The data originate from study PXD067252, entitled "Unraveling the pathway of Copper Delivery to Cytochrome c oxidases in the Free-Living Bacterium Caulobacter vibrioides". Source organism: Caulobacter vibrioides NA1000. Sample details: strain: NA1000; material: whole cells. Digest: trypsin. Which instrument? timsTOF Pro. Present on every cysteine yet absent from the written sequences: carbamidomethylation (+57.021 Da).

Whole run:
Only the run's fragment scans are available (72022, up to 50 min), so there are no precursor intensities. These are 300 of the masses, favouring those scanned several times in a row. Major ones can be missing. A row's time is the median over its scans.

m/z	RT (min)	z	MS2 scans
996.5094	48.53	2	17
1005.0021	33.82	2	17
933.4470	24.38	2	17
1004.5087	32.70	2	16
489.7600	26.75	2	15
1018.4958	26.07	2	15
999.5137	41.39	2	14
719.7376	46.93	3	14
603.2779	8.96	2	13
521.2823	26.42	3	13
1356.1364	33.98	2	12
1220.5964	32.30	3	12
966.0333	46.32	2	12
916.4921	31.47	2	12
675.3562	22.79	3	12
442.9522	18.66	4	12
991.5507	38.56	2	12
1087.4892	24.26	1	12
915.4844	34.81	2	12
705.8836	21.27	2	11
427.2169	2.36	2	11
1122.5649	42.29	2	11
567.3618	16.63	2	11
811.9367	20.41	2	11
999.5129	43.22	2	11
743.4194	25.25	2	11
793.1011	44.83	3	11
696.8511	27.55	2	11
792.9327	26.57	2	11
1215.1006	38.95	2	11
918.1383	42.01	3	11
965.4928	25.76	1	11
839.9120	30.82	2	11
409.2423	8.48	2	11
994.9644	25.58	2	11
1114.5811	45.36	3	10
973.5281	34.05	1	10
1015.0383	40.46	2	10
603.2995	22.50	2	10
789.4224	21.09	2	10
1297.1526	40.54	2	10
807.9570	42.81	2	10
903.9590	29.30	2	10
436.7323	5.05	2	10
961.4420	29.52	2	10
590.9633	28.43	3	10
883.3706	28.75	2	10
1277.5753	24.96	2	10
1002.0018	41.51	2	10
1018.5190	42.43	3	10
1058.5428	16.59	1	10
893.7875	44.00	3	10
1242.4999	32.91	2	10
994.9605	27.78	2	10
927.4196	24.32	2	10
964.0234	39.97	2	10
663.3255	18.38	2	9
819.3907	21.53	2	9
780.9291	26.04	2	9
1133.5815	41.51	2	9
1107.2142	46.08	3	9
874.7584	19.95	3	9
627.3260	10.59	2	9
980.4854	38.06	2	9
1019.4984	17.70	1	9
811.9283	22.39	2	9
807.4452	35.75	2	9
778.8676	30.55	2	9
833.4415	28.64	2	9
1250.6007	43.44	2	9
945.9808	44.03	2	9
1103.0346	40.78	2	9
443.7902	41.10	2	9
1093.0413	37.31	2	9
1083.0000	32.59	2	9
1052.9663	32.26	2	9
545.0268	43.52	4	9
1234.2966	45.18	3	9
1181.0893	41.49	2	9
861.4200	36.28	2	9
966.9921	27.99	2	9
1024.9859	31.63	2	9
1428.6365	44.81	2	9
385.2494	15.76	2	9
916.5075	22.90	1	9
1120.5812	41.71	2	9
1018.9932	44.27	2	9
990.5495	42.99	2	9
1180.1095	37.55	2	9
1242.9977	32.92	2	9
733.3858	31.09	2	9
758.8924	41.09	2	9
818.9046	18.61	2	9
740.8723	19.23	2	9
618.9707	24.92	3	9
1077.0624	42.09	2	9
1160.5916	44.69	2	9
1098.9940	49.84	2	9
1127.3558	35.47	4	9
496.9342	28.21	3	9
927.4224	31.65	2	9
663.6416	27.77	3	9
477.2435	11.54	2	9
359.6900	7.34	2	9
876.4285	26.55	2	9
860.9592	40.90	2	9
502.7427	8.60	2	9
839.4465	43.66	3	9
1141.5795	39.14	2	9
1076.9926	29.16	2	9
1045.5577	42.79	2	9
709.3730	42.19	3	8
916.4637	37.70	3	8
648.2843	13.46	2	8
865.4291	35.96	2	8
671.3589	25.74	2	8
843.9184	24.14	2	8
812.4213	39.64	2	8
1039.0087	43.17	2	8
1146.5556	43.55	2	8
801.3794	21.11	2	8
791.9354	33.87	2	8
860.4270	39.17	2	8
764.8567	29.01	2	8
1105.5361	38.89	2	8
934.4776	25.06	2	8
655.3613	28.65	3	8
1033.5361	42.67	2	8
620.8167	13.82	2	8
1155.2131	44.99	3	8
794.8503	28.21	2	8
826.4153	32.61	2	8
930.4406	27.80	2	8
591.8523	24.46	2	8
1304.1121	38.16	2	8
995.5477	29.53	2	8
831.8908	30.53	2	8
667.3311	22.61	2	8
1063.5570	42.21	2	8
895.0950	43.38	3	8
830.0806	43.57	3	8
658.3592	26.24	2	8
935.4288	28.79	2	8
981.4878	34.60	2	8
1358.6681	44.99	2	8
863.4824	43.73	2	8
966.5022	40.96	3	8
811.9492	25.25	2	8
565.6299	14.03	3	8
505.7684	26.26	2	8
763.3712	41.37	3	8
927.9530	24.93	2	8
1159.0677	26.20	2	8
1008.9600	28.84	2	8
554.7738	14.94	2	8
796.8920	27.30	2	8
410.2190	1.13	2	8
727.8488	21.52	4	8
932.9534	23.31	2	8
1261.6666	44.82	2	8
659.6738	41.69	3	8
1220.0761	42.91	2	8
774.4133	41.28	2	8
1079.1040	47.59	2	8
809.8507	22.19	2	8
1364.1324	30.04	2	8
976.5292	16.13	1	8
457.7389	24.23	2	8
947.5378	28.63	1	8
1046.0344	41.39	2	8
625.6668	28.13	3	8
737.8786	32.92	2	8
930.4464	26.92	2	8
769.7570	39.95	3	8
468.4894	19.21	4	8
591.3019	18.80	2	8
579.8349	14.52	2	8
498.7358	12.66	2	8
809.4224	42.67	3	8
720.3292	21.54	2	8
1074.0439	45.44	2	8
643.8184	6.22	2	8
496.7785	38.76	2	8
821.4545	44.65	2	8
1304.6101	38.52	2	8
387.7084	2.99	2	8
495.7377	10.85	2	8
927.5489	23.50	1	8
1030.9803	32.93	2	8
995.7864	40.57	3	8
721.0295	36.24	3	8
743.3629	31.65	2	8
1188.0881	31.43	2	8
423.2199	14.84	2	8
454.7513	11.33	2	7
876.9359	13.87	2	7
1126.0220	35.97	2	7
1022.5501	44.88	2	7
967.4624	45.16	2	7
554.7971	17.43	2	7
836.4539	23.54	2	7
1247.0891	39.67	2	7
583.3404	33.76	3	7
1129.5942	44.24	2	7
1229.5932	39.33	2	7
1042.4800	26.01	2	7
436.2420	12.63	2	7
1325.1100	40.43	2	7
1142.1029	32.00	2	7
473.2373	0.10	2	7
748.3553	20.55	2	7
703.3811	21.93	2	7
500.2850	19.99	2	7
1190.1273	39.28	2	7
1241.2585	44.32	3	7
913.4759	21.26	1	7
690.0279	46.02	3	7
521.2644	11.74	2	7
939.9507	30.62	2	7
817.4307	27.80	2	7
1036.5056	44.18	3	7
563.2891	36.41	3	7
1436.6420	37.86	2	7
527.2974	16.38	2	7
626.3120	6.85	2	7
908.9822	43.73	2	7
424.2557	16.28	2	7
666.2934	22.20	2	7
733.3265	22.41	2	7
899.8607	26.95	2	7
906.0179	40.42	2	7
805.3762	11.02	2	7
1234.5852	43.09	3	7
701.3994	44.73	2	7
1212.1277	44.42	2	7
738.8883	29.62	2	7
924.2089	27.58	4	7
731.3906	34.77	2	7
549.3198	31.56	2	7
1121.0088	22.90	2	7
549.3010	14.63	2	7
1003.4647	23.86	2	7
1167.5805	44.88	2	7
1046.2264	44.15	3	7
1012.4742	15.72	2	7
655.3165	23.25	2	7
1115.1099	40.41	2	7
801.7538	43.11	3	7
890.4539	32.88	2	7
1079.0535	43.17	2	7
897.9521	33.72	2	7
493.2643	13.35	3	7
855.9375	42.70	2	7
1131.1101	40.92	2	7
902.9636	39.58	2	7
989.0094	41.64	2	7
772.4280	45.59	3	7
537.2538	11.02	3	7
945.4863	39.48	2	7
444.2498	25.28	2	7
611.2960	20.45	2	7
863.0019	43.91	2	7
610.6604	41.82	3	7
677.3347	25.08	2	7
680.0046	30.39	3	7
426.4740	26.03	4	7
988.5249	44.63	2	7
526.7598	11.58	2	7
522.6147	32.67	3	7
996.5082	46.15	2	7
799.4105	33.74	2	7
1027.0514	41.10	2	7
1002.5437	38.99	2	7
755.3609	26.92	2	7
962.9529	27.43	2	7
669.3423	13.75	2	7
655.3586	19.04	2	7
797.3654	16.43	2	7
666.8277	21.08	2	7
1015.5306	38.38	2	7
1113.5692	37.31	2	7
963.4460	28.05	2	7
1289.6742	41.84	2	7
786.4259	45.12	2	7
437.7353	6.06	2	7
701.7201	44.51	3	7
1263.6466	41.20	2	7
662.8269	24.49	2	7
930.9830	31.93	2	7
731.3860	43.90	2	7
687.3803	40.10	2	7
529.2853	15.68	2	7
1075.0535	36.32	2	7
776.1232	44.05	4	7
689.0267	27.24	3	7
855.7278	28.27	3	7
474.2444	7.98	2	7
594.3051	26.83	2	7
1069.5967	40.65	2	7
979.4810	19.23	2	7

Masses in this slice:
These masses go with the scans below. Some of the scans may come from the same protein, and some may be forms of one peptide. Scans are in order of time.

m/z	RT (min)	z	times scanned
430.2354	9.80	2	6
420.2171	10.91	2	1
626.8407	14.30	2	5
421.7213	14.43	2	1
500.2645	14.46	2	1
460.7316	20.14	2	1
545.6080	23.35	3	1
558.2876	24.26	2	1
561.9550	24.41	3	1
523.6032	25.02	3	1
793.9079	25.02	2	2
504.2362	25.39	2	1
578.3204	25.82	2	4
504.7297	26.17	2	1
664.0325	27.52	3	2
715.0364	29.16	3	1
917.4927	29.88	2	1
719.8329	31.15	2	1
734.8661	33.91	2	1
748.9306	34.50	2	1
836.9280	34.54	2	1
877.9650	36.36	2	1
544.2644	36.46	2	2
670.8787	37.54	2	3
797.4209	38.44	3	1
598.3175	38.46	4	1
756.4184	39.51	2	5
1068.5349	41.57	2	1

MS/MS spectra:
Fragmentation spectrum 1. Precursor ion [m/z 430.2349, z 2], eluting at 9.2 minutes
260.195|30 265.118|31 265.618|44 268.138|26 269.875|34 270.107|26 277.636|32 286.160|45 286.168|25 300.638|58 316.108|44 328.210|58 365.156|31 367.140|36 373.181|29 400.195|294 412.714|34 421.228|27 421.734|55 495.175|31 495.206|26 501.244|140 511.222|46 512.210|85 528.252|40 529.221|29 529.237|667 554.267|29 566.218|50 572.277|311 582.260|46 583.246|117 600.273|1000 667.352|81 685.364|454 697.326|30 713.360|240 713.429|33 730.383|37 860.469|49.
Shortlist:
#1 QRDEALK (0.95)
Source protein: Zinc metalloprotease (CCNA_03619, A0A0H3CCN8)
Peaks accounted for:
y2+	260.195
b4++	265.118
b2-NH3+	268.138
b5++	300.638
b3+	400.195
p-H2O++	421.228
a4+	501.244
b4-H2O+	511.222
b4-NH3+	512.210
b4+	529.237
a5+	572.277
b5-H2O+	582.260
b5-NH3+	583.246
b5+	600.273
a6+	685.364
b6+	713.360

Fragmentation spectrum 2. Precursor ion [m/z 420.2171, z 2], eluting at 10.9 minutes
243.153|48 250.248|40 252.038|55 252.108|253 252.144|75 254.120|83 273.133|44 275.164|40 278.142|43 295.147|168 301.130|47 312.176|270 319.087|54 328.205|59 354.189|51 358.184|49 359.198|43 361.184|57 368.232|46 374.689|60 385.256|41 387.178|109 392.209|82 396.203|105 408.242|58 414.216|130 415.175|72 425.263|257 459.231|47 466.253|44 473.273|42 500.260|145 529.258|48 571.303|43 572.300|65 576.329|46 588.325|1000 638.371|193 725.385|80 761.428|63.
Shortlist:
#1 GGHYIHR (0.95)
Source protein: Esterase lipase Family protein (CCNA_00223, A0A0H3C5F0)
Peaks accounted for:
b3+	252.108
int. HY-CO	273.133
y2-NH3+	295.147
int. HY	301.130
y2+	312.176
a4+	387.178
y3-NH3+	408.242
int. HYI	414.216
b4+	415.175
y3+	425.263
y4-NH3+	571.303
y4+	588.325
y5+	725.385

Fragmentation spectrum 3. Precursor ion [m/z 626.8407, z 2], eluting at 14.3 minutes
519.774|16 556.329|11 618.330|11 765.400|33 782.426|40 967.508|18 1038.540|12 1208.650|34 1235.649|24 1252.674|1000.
Shortlist:
#1 TLAGQPEQRPR (0.90)
Source protein: Zinc metalloprotease (CCNA_03619, A0A0H3CCN8)
Peaks accounted for:
y9++	519.774
y4+	556.329
p-NH3++	618.330
y6-NH3+	765.400
y6+	782.426
y8+	967.508
y9+	1038.540
p+	1252.674

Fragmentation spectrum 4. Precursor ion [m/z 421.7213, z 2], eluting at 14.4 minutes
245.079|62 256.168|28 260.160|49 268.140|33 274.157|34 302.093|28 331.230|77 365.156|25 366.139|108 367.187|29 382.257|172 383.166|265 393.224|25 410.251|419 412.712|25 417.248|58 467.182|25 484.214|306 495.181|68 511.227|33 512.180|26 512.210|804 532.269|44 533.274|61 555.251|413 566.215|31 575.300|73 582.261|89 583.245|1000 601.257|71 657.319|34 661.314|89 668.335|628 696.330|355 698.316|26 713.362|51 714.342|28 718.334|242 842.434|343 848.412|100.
Against scan 1, this peptide measures about 17.03 Da lighter. Shifted by that mass: scan 1's b3+ to 383.166, b4+ to 512.210, b5+ to 583.245, b6+ to 696.330.
Shortlist:
#1 (-17.03)-QRDEALK (0.99)
Source protein: Zinc metalloprotease (CCNA_03619, A0A0H3CCN8)
Peaks accounted for:
int. DE	245.079
b2+	268.140
y3+	331.230
b3-H2O+	365.156
b3-NH3+	366.139
b3+	383.166
p-H2O++	412.712
a4+	484.214
b4-NH3+	495.181
b4+	512.210
a5+	555.251
b5-NH3+	566.215
y5+	575.300
b5+	583.245
a6+	668.335
b6+	696.330
p+	842.434
Another precursor seems to contribute: RVPGHGEDLER/3 at m/z 422.22, with b4+ 410.251, y4+ 532.269, y5+ 661.314, y6+ 718.334

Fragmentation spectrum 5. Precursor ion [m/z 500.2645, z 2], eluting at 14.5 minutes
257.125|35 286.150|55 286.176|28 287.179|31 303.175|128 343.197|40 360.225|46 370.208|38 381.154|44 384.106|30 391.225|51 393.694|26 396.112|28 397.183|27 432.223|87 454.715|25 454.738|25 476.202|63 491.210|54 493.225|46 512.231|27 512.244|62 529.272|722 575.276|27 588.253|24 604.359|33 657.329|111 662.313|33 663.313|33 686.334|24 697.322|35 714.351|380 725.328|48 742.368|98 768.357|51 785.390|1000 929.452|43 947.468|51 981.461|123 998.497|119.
Relative to scan 3, this peptide measures about 253.15 Da lighter. Shifted by that mass: scan 3's y4+ to 303.175 (y2+ here), y6+ to 529.272 (y4+ here), y8+ to 714.351 (y6+ here), y9+ to 785.390 (y7+ here).
Shortlist:
#1 TLAGQPEQR (0.99)
Source protein: Zinc metalloprotease (CCNA_03619, A0A0H3CCN8)
Peaks accounted for:
int. AGQ	257.125
y2-NH3+	286.150
b3+	286.176
y2+	303.175
b4+	343.197
int. LAGQ	370.208
y3+	432.223
y4-NH3+	512.244
y4+	529.272
y5+	657.329
y6-NH3+	697.322
y6+	714.351
y7-NH3+	768.357
y7+	785.390

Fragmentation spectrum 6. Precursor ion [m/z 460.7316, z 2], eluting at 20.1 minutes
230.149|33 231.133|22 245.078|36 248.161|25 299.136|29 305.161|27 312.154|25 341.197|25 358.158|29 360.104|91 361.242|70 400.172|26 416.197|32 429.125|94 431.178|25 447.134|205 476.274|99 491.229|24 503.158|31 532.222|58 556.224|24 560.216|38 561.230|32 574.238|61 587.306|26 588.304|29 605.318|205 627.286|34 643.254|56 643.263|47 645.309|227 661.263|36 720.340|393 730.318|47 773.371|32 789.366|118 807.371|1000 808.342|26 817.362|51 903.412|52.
Shortlist:
#1 LSDEDLTK (0.99)
Source protein: Uncharacterized protein (CCNA_01784, A0A0H3C8T9)
Peaks accounted for:
y2-H2O+	230.149
y2-NH3+	231.133
int. DE	245.078
y2+	248.161
int. EDL	358.158
int. DED	360.104
y3+	361.242
int. SDED	447.134
y4+	476.274
a5+	532.222
b5+	560.216
y5-H2O+	587.306
y5+	605.318
y6+	720.340
y7-H2O+	789.366
y7+	807.371

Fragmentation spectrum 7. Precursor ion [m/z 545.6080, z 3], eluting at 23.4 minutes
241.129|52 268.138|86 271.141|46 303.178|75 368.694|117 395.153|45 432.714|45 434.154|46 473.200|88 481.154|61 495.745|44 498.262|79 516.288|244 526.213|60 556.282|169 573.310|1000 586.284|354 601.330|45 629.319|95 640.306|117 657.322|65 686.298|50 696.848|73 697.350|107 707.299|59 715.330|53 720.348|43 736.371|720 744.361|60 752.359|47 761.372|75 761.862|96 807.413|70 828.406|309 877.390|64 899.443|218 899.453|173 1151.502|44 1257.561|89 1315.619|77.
Shortlist:
#1 LEIKDNDAYGNVQR (0.99)
Source protein: Zinc metalloprotease (CCNA_03619, A0A0H3CCN8)
Peaks accounted for:
int. GNV	271.141
y2+	303.178
y6++	368.694
int. KDND	473.200
y4+	516.288
y5-NH3+	556.282
y5+	573.310
y11++	640.306
y12++	696.848
y12++ M+1	697.350
y6+	736.371
y13-H2O++	752.359
y13++	761.372
y7+	807.413
b7+	828.406
b8+	899.443
y10+	1151.502
b12-NH3+	1315.619

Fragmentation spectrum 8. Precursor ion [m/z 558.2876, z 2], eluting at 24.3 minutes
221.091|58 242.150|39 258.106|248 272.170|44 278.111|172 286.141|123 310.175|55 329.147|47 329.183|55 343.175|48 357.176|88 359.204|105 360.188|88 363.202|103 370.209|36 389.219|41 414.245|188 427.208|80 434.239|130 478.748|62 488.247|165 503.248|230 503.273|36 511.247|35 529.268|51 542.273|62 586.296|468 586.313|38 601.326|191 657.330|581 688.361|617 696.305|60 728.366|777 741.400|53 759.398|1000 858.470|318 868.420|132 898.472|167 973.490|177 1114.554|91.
Shortlist:
#1 AADVASLESPR (0.99)
Source protein: Zinc metalloprotease (CCNA_03619, A0A0H3CCN8)
Peaks accounted for:
b3+	258.106
y2+	272.170
int. ADV	286.141
a4+	329.183
b4+	357.176
y3+	359.204
y4+	488.247
y5+	601.326
y6+	688.361
y7-H2O+	741.400
y7+	759.398
y8+	858.470
y9+	973.490

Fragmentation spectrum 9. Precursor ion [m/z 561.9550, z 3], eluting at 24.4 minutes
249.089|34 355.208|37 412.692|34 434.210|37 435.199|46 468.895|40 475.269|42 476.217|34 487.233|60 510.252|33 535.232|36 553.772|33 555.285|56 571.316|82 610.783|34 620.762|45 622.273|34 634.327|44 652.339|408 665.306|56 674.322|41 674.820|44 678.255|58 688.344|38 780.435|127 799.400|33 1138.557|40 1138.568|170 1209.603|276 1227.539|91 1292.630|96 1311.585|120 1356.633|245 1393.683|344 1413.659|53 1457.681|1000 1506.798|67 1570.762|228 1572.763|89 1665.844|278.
Shortlist:
#1 LLTM(+15.99)AGWDKPAEHAK (0.99)
Source protein: Zinc metalloprotease (CCNA_03619, A0A0H3CCN8)
Peaks accounted for:
int. TM(+15.99)	249.089
y3+	355.208
int. PAEH	435.199
int. GWDK	487.233
y5+	555.285
y6-H2O+	634.327
y6+	652.339
y7+	780.435
y10+	1138.568
y11+	1209.603
y12-CH4SO+	1292.630
y12+	1356.633
y13-CH4SO+	1393.683
y13+	1457.681
y14+	1570.762

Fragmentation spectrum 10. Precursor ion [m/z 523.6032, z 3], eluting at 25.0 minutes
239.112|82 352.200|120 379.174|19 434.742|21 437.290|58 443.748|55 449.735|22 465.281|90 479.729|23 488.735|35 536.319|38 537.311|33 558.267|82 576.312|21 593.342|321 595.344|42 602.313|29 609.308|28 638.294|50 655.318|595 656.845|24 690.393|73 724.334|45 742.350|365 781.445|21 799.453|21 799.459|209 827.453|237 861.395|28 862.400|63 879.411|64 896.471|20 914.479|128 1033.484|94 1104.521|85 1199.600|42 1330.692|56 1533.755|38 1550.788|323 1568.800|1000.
Shortlist: unassigned

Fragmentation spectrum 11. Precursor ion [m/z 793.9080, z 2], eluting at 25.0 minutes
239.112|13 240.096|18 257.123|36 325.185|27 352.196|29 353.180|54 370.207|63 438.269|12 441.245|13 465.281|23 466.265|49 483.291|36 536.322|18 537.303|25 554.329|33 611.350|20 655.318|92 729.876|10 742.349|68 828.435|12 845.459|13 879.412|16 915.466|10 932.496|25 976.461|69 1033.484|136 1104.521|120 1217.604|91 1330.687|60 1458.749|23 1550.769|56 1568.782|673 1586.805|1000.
Shortlist:
#1 QQIIAGPHSPGYYR (0.99)
Source protein: Zinc metalloprotease (CCNA_03619, A0A0H3CCN8)
Peaks accounted for:
b2-H2O+	239.112
b2-NH3+	240.096
b2+	257.123
b3-H2O+	352.196
b3-NH3+	353.180
b3+	370.207
b4-H2O+	465.281
b4-NH3+	466.265
b4+	483.291
b5-H2O+	536.322
b5-NH3+	537.303
b5+	554.329
b6+	611.350
y5+	655.318
y13++	729.876
y6+	742.349
b8-NH3+	828.435
b8+	845.459
y7+	879.412
b9-NH3+	915.466
b9+	932.496
y8+	976.461
y9+	1033.484
y10+	1104.521
y11+	1217.604
y12+	1330.687
y13+	1458.749
p+	1586.805

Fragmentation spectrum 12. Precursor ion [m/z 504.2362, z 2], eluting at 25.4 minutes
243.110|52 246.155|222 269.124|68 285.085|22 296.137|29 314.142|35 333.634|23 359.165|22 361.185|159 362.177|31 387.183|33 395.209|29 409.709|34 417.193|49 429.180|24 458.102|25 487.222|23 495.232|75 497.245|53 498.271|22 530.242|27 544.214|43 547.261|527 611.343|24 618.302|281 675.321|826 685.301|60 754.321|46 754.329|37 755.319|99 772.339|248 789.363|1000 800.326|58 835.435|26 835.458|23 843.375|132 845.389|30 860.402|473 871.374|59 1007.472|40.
Shortlist:
#1 FANGAWDAR (0.99)
Source protein: Zinc metalloprotease (CCNA_03619, A0A0H3CCN8)
Peaks accounted for:
int. ANG	243.110
y2+	246.155
y3+	361.185
p-H2O++	495.232
y4-NH3+	530.242
y4+	547.261
y5+	618.302
y6+	675.321
y7-NH3+	772.339
y7+	789.363
y8-NH3+	843.375
y8+	860.402
p+	1007.472

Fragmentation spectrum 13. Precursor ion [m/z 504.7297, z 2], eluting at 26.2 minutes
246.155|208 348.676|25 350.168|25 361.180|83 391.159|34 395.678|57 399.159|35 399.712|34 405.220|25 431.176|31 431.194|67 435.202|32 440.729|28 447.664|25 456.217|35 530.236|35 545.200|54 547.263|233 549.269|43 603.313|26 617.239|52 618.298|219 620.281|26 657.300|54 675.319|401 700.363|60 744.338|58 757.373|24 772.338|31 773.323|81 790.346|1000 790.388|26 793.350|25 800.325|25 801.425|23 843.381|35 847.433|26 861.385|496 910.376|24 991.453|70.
Against scan 12, the neutral mass is about 0.99 Da heavier. The peaks in common include that scan's y2+, y3+, y4+, y5+ and y6+. Moved by the same mass: that scan's y7+ to 790.346, y8+ to 861.385.
Shortlist:
#1 FAN(+0.98)GAWDAR (0.99)
Source protein: Zinc metalloprotease (CCNA_03619, A0A0H3CCN8)
Peaks accounted for:
y2+	246.155
y3+	361.180
b4+	391.159
y7++	395.678
y8++	431.194
y4-NH3+	530.236
y4+	547.263
y5+	618.298
y6-H2O+	657.300
y6+	675.319
y7-H2O+	772.338
y7-NH3+	773.323
y7+	790.346
y8-H2O+	843.381
y8+	861.385

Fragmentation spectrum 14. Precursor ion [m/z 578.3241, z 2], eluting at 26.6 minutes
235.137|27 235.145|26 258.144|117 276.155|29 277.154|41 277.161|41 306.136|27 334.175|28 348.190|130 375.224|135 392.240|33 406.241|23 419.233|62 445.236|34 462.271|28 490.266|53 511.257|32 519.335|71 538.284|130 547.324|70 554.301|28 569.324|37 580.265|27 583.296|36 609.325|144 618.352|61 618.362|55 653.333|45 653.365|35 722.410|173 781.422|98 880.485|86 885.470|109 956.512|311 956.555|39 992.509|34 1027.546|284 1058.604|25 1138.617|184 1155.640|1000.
Shortlist:
#1 KAAYLAYVEK (0.99)
Source protein: Zinc metalloprotease (CCNA_03619, A0A0H3CCN8)
Peaks accounted for:
y2-H2O+	258.144
y2+	276.155
int. YL	277.154
int. AYV	334.175
int. AYL	348.190
y3+	375.224
int. YLAY	511.257
y4+	538.284
b5+	547.324
p-H2O++	569.324
y5+	609.325
b6+	618.362
y6+	722.410
b7+	781.422
b8+	880.485
y7+	885.470
y8+	956.512
b9-NH3+	992.509
y9+	1027.546
p+	1155.640

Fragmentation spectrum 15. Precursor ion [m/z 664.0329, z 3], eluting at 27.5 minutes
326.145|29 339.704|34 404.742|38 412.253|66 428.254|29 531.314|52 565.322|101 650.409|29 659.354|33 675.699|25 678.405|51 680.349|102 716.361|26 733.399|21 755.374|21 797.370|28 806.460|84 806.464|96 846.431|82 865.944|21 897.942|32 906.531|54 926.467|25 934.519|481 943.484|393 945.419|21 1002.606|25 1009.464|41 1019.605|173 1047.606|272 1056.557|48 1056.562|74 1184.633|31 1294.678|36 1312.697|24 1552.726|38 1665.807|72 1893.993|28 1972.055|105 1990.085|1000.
Shortlist:
#1 RGTIHLQQLPNNSPSSLK (0.99)
Source protein: Uncharacterized protein (CCNA_01784, A0A0H3C8T9)
Peaks accounted for:
int. PNN	326.145
b6++	339.704
b4+	428.254
y5+	531.314
b5+	565.322
a6+	650.409
b6+	678.405
b7+	806.464
y8+	846.431
b16++	865.944
a8+	906.531
y9-NH3+	926.467
b8+	934.519
y9+	943.484
a9+	1019.605
b9+	1047.606
y10+	1056.562
y11+	1184.633
y12-H2O+	1294.678
y12+	1312.697
p+	1990.085

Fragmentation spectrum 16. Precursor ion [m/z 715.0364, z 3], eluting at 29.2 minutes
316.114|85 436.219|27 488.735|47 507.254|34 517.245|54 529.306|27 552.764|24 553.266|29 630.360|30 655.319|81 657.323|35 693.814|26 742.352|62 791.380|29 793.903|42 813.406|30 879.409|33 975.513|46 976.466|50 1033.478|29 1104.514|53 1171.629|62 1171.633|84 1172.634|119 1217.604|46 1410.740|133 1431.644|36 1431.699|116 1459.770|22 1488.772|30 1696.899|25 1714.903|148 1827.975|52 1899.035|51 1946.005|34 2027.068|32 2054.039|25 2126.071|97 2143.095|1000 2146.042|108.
Relative to scan 11, the neutral mass is about 556.29 Da heavier. Recurring here: scan 11's y5+, y6+, y7+, y8+, y9+, y10+ and y11+. Shifted by that mass: scan 11's b2+ to 813.406 (b7+ here), b9+ to 1488.772 (b14+ here).
Shortlist:
#1 DEALKQQIIAGPHSPGYYR (0.99)
Source protein: Zinc metalloprotease (CCNA_03619, A0A0H3CCN8)
Peaks accounted for:
b3+	316.114
y8++	488.735
y9++	517.245
y10++	552.764
y10++ M+1	553.266
y5+	655.319
y6+	742.352
y14++	793.903
b7+	813.406
y7+	879.409
y8+	976.466
y9+	1033.478
y10+	1104.514
y11+	1217.604
b14+	1488.772
y15-H2O+	1696.899
y15+	1714.903
y16+	1827.975
y17+	1899.035
p+	2143.095

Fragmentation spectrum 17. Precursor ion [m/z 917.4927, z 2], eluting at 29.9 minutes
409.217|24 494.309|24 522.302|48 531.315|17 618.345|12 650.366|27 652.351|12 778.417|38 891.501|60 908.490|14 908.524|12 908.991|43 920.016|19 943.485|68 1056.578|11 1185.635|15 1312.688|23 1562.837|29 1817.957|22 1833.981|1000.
Compared with scan 15, this peptide measures about 156.11 Da lighter. The peaks in common include that scan's y5+, y9+, y10+ and y12+. Moved by the same mass: scan 15's b5+ to 409.217 (b4+ here), b6+ to 522.302 (b5+ here), b7+ to 650.366 (b6+ here), b8+ to 778.417 (b7+ here), b9+ to 891.501 (b8+ here).
Shortlist:
#1 GTIHLQQLPNNSPSSLK (0.99)
Source protein: Uncharacterized protein (CCNA_01784, A0A0H3C8T9)
Peaks accounted for:
b4+	409.217
a5+	494.309
b5+	522.302
y5+	531.315
y6+	618.345
b6+	650.366
b12++	652.351
b7+	778.417
b8+	891.501
p-H2O++	908.490
p-NH3++	908.991
y9+	943.485
y10+	1056.578
y12+	1312.688
y14+	1562.837
p+	1833.981

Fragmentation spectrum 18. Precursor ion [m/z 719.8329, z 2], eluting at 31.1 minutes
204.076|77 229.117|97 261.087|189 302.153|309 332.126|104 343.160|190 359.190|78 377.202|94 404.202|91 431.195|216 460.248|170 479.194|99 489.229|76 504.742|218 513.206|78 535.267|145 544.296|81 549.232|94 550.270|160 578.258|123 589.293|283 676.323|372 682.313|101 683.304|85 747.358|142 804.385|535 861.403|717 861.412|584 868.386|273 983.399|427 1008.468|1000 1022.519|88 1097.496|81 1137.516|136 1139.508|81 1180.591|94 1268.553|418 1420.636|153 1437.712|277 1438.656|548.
Shortlist:
#1 IDNLDWM(+15.99)SAETK (0.99)
Source protein: Zinc metalloprotease (CCNA_03619, A0A0H3CCN8)
Peaks accounted for:
b2+	229.117
b3+	343.160
y3-H2O+	359.190
y3+	377.202
y5+	535.267
y6+	682.313
y7-CH4SO+	804.385
y7+	868.386
y8+	983.399

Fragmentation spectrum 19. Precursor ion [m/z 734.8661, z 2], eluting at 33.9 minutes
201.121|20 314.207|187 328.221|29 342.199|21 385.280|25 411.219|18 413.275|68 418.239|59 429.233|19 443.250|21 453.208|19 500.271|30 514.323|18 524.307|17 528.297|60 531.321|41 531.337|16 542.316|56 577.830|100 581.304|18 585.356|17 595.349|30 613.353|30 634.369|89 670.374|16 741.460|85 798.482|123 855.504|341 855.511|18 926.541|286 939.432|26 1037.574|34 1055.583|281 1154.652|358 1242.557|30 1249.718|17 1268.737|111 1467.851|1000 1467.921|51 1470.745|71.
Shortlist:
#1 LLTMAGWDKPAEH (0.80)
Source protein: Zinc metalloprotease (CCNA_03619, A0A0H3CCN8), if the peptide is right
Peaks accounted for:
b3+	328.221
y4+	453.208
y5+	581.304
y8+	939.432
y11+	1242.557

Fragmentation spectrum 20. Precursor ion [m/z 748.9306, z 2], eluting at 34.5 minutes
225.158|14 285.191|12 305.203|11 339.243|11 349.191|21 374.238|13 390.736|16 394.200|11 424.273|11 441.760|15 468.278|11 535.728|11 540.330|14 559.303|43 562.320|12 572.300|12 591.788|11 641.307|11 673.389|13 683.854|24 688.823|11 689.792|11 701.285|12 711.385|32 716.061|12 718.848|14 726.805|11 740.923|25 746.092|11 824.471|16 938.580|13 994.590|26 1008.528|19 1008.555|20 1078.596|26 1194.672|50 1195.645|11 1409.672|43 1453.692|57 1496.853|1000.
Shortlist:
#1 RGVGAVNGLLGEAVGK (0.90)
Source protein: Zinc metalloprotease (CCNA_03619, A0A0H3CCN8)
Peaks accounted for:
y3-H2O+	285.191
y4+	374.238
b6+	540.330
b12++	562.320
y7+	673.389
b8+	711.385
b9+	824.471
b11+	994.590
b13+	1194.672
p+	1496.853

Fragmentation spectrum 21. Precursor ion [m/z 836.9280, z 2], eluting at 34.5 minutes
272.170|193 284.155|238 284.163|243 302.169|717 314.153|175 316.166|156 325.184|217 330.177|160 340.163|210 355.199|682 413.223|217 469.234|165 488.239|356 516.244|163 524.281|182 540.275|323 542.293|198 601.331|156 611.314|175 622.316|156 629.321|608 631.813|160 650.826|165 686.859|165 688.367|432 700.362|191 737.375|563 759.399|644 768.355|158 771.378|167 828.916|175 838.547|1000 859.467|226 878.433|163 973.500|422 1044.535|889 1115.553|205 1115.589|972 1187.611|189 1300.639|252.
Compared with scan 8, the neutral mass is about 557.28 Da heavier. The peaks in common include scan 8's y2+, y4+, y5+, y6+, y7+ and y9+.
Shortlist:
#1 SITAGGAAADVASLESPR (0.99)
Source protein: Zinc metalloprotease (CCNA_03619, A0A0H3CCN8)
Peaks accounted for:
y2+	272.170
b3-H2O+	284.163
b3+	302.169
b4-H2O+	355.199
b6-H2O+	469.234
y4+	488.239
b7-H2O+	540.275
y5+	601.331
b8-H2O+	611.314
y13++	622.316
b8+	629.321
y14++	650.826
y6+	688.367
b9+	700.362
y7+	759.399
y9+	973.500
y10+	1044.535
y11+	1115.553
y14+	1300.639

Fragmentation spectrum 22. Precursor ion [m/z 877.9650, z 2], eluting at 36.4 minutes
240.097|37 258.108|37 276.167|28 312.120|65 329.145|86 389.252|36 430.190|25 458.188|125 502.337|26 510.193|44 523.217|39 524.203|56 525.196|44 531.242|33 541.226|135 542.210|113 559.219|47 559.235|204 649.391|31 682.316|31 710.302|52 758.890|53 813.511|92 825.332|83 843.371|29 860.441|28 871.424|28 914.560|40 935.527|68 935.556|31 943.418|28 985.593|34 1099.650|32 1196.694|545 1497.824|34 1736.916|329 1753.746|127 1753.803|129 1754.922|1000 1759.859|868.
Shortlist:
#1 QEAETPGGATPTLILTR (0.99)
Source protein: Esterase lipase Family protein (CCNA_00223, A0A0H3C5F0)
Peaks accounted for:
b2-H2O+	240.097
b2+	258.108
y2+	276.167
b3-NH3+	312.120
b3+	329.145
y3+	389.252
a4+	430.190
b4+	458.188
y4+	502.337
a5+	531.242
b5-H2O+	541.226
b5-NH3+	542.210
b5+	559.235
y7+	813.511
y8+	914.560
y9+	985.593
y11+	1099.650
y12+	1196.694
y15+	1497.824
p+	1754.922

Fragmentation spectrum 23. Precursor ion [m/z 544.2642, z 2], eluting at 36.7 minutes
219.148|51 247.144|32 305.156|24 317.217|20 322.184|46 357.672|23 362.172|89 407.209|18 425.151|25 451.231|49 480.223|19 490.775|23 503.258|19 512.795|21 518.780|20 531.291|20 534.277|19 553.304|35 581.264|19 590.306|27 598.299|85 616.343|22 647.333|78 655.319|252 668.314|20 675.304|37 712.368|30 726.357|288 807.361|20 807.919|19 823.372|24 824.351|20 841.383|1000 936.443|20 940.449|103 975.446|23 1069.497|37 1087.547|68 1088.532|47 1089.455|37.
Shortlist:
#1 FVDAGFEFR (0.99)
Source protein: Zinc metalloprotease (CCNA_03619, A0A0H3CCN8)
Peaks accounted for:
a2+	219.148
b2+	247.144
y2-NH3+	305.156
y2+	322.184
b3+	362.172
y3+	451.231
y4-NH3+	581.264
y4+	598.299
y5+	655.319
y6+	726.357
y7-H2O+	823.372
y7-NH3+	824.351
y7+	841.383
y8+	940.449

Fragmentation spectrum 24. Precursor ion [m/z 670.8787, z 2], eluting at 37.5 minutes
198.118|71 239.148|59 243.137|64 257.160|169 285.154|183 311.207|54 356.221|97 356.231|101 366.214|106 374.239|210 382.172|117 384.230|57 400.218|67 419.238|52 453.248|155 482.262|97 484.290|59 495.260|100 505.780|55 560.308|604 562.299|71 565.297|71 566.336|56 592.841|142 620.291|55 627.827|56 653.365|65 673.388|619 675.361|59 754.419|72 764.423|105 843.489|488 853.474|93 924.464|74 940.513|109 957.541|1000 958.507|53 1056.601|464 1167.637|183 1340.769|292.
Compared with scan 20, this peptide measures about 156.10 Da lighter. Shared peaks include that scan's y4+ and y7+. Shifted by that mass: scan 20's b6+ to 384.230 (b5+ here).
Shortlist:
#1 GVGAVNGLLGEAVGK (0.99)
Source protein: Zinc metalloprotease (CCNA_03619, A0A0H3CCN8)
Peaks accounted for:
a4+	257.160
b4+	285.154
y4-H2O+	356.231
b5-H2O+	366.214
y4+	374.239
b5+	384.230
y6+	560.308
y13++	592.841
y7+	673.388
b9-NH3+	764.423
y9+	843.489
y10-NH3+	940.513
y10+	957.541
y11+	1056.601
y13-NH3+	1167.637

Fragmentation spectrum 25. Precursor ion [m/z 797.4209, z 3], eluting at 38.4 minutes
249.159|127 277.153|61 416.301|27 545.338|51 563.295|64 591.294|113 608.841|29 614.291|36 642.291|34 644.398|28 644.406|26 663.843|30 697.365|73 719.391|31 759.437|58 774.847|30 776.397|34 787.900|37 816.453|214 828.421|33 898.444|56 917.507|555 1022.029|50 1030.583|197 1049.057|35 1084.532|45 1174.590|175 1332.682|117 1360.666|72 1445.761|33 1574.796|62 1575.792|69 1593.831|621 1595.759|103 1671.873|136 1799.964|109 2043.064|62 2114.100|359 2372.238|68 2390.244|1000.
Shortlist:
#1 YIAGWKPGTAEWITGDVELKR (0.99)
Source protein: Uncharacterized protein (CCNA_01784, A0A0H3C8T9)
Peaks accounted for:
a2+	249.159
b2+	277.153
y3+	416.301
y4+	545.338
a5+	563.295
b5+	591.294
y10++	608.841
int. PGTAEW	642.291
y5+	644.406
b6+	719.391
y6+	759.437
b14++	787.900
b7+	816.453
y8+	917.507
y18++	1022.029
y9+	1030.583
y19-NH3++	1049.057
b11+	1174.590
b12+	1360.666
b14+	1574.796
b14+ M+1	1575.792
y15+	1671.873
y16+	1799.964
y18+	2043.064
y19+	2114.100
p+	2390.244

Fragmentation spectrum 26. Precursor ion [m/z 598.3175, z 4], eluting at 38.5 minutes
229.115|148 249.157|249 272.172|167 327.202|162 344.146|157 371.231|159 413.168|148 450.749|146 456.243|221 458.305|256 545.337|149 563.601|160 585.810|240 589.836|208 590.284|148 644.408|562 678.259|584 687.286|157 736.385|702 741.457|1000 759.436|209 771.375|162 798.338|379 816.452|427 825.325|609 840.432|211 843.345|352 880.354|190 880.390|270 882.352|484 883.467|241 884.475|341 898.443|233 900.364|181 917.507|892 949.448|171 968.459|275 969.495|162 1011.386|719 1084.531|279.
Same neutral mass as scan 25, at another charge and at about the same time. Recurring here: scan 25's y4+, y5+, y6+ and y8+.
Shortlist:
#1 YIAGWKPGTAEWITGDVELKR (0.90)
Source protein: Uncharacterized protein (CCNA_01784, A0A0H3C8T9)
Peaks accounted for:
a2+	249.157
int. DVE	344.146
int. ELK	371.231
y8-NH3++	450.749
y4+	545.337
y5+	644.408
y6+	759.436
y8+	917.507

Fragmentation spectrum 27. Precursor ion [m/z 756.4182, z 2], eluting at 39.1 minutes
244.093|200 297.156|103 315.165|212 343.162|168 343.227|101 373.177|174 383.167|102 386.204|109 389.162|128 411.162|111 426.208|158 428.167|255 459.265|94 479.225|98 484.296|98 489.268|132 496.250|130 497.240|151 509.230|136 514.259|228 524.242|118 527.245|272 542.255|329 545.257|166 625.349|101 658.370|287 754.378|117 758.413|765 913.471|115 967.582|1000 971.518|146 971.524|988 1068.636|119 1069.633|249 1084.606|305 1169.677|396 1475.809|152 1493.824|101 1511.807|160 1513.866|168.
Shortlist: no confident match

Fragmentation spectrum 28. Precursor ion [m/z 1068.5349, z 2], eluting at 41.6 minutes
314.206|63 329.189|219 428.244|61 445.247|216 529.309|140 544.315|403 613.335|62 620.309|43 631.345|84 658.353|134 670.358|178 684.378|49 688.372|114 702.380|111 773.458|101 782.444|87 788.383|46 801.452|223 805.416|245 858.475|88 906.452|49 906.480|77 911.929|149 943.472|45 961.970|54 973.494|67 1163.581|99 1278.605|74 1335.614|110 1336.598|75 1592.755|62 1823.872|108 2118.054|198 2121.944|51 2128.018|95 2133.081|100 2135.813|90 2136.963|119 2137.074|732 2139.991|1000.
Shortlist:
#1 TLVMVSGLGDGAETFETVGPR (0.99)
Source protein: Esterase lipase Family protein (CCNA_00223, A0A0H3C5F0)
Peaks accounted for:
b3+	314.206
y3+	329.189
b4+	445.247
y5+	529.309
b5+	544.315
b6-H2O+	613.335
b6+	631.345
y6+	658.353
b7-H2O+	670.358
b7+	688.372
a8+	773.458
y7-NH3+	788.383
b8+	801.452
y7+	805.416
b9+	858.475
y8+	906.480
y18++	911.929
b10+	973.494
y11+	1163.581
y12+	1278.605
y13+	1335.614
y16+	1592.755

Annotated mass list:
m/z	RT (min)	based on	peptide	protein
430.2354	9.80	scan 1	QRDEALK	Zinc metalloprotease (A0A0H3CCN8)
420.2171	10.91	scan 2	GGHYIHR	Esterase lipase Family protein (A0A0H3C5F0)
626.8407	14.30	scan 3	TLAGQPEQRPR	Zinc metalloprotease (A0A0H3CCN8)
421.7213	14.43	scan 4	(-17.03)-QRDEALK	Zinc metalloprotease (A0A0H3CCN8)
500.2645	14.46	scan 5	TLAGQPEQR	Zinc metalloprotease (A0A0H3CCN8)
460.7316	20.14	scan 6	LSDEDLTK	Uncharacterized protein (A0A0H3C8T9)
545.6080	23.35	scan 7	LEIKDNDAYGNVQR	Zinc metalloprotease (A0A0H3CCN8)
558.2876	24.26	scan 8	AADVASLESPR	Zinc metalloprotease (A0A0H3CCN8)
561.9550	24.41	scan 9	LLTM(+15.99)AGWDKPAEHAK	Zinc metalloprotease (A0A0H3CCN8)
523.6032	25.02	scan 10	unknown	-
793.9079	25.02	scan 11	QQIIAGPHSPGYYR	Zinc metalloprotease (A0A0H3CCN8)
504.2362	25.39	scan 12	FANGAWDAR	Zinc metalloprotease (A0A0H3CCN8)
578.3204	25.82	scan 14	KAAYLAYVEK	Zinc metalloprotease (A0A0H3CCN8)
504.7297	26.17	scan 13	FAN(+0.98)GAWDAR	Zinc metalloprotease (A0A0H3CCN8)
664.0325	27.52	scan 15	RGTIHLQQLPNNSPSSLK	Uncharacterized protein (A0A0H3C8T9)
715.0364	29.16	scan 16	DEALKQQIIAGPHSPGYYR	Zinc metalloprotease (A0A0H3CCN8)
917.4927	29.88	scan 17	GTIHLQQLPNNSPSSLK	Uncharacterized protein (A0A0H3C8T9)
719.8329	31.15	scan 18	IDNLDWM(+15.99)SAETK	Zinc metalloprotease (A0A0H3CCN8)
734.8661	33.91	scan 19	LLTMAGWDKPAEH (uncertain)	Zinc metalloprotease (A0A0H3CCN8), if the peptide is right
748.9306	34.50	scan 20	RGVGAVNGLLGEAVGK	Zinc metalloprotease (A0A0H3CCN8)
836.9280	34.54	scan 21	SITAGGAAADVASLESPR	Zinc metalloprotease (A0A0H3CCN8)
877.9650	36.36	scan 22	QEAETPGGATPTLILTR	Esterase lipase Family protein (A0A0H3C5F0)
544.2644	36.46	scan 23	FVDAGFEFR	Zinc metalloprotease (A0A0H3CCN8)
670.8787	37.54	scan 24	GVGAVNGLLGEAVGK	Zinc metalloprotease (A0A0H3CCN8)
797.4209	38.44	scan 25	YIAGWKPGTAEWITGDVELKR	Uncharacterized protein (A0A0H3C8T9)
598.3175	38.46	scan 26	YIAGWKPGTAEWITGDVELKR	Uncharacterized protein (A0A0H3C8T9)
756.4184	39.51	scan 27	unknown	-
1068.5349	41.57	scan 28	TLVMVSGLGDGAETFETVGPR	Esterase lipase Family protein (A0A0H3C5F0)

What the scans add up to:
- Scans 1, 3, 4, 5, 7, 8, 9, 11, 12, 13, 14, 16, 18, 20, 21, 23 and 24: 15 peptides of Zinc metalloprotease (CCNA_03619, A0A0H3CCN8). These scans cover residues 42-59, 83-91, 228-252, 353-361, 364-374, 377-392, 422-433, 459-472 and 652-672 of its 706 residues. Scan 19 may belong here too.
- Scans 2, 22 and 28: 3 peptides of Esterase lipase Family protein (CCNA_00223, A0A0H3C5F0). These scans cover residues 43-63, 184-200 and 234-240 of its 260 residues.
- Scans 6, 15, 17, 25 and 26: 4 peptides of Uncharacterized protein (CCNA_01784, A0A0H3C8T9). These scans cover residues 54-71 and 73-101 of its 130 residues.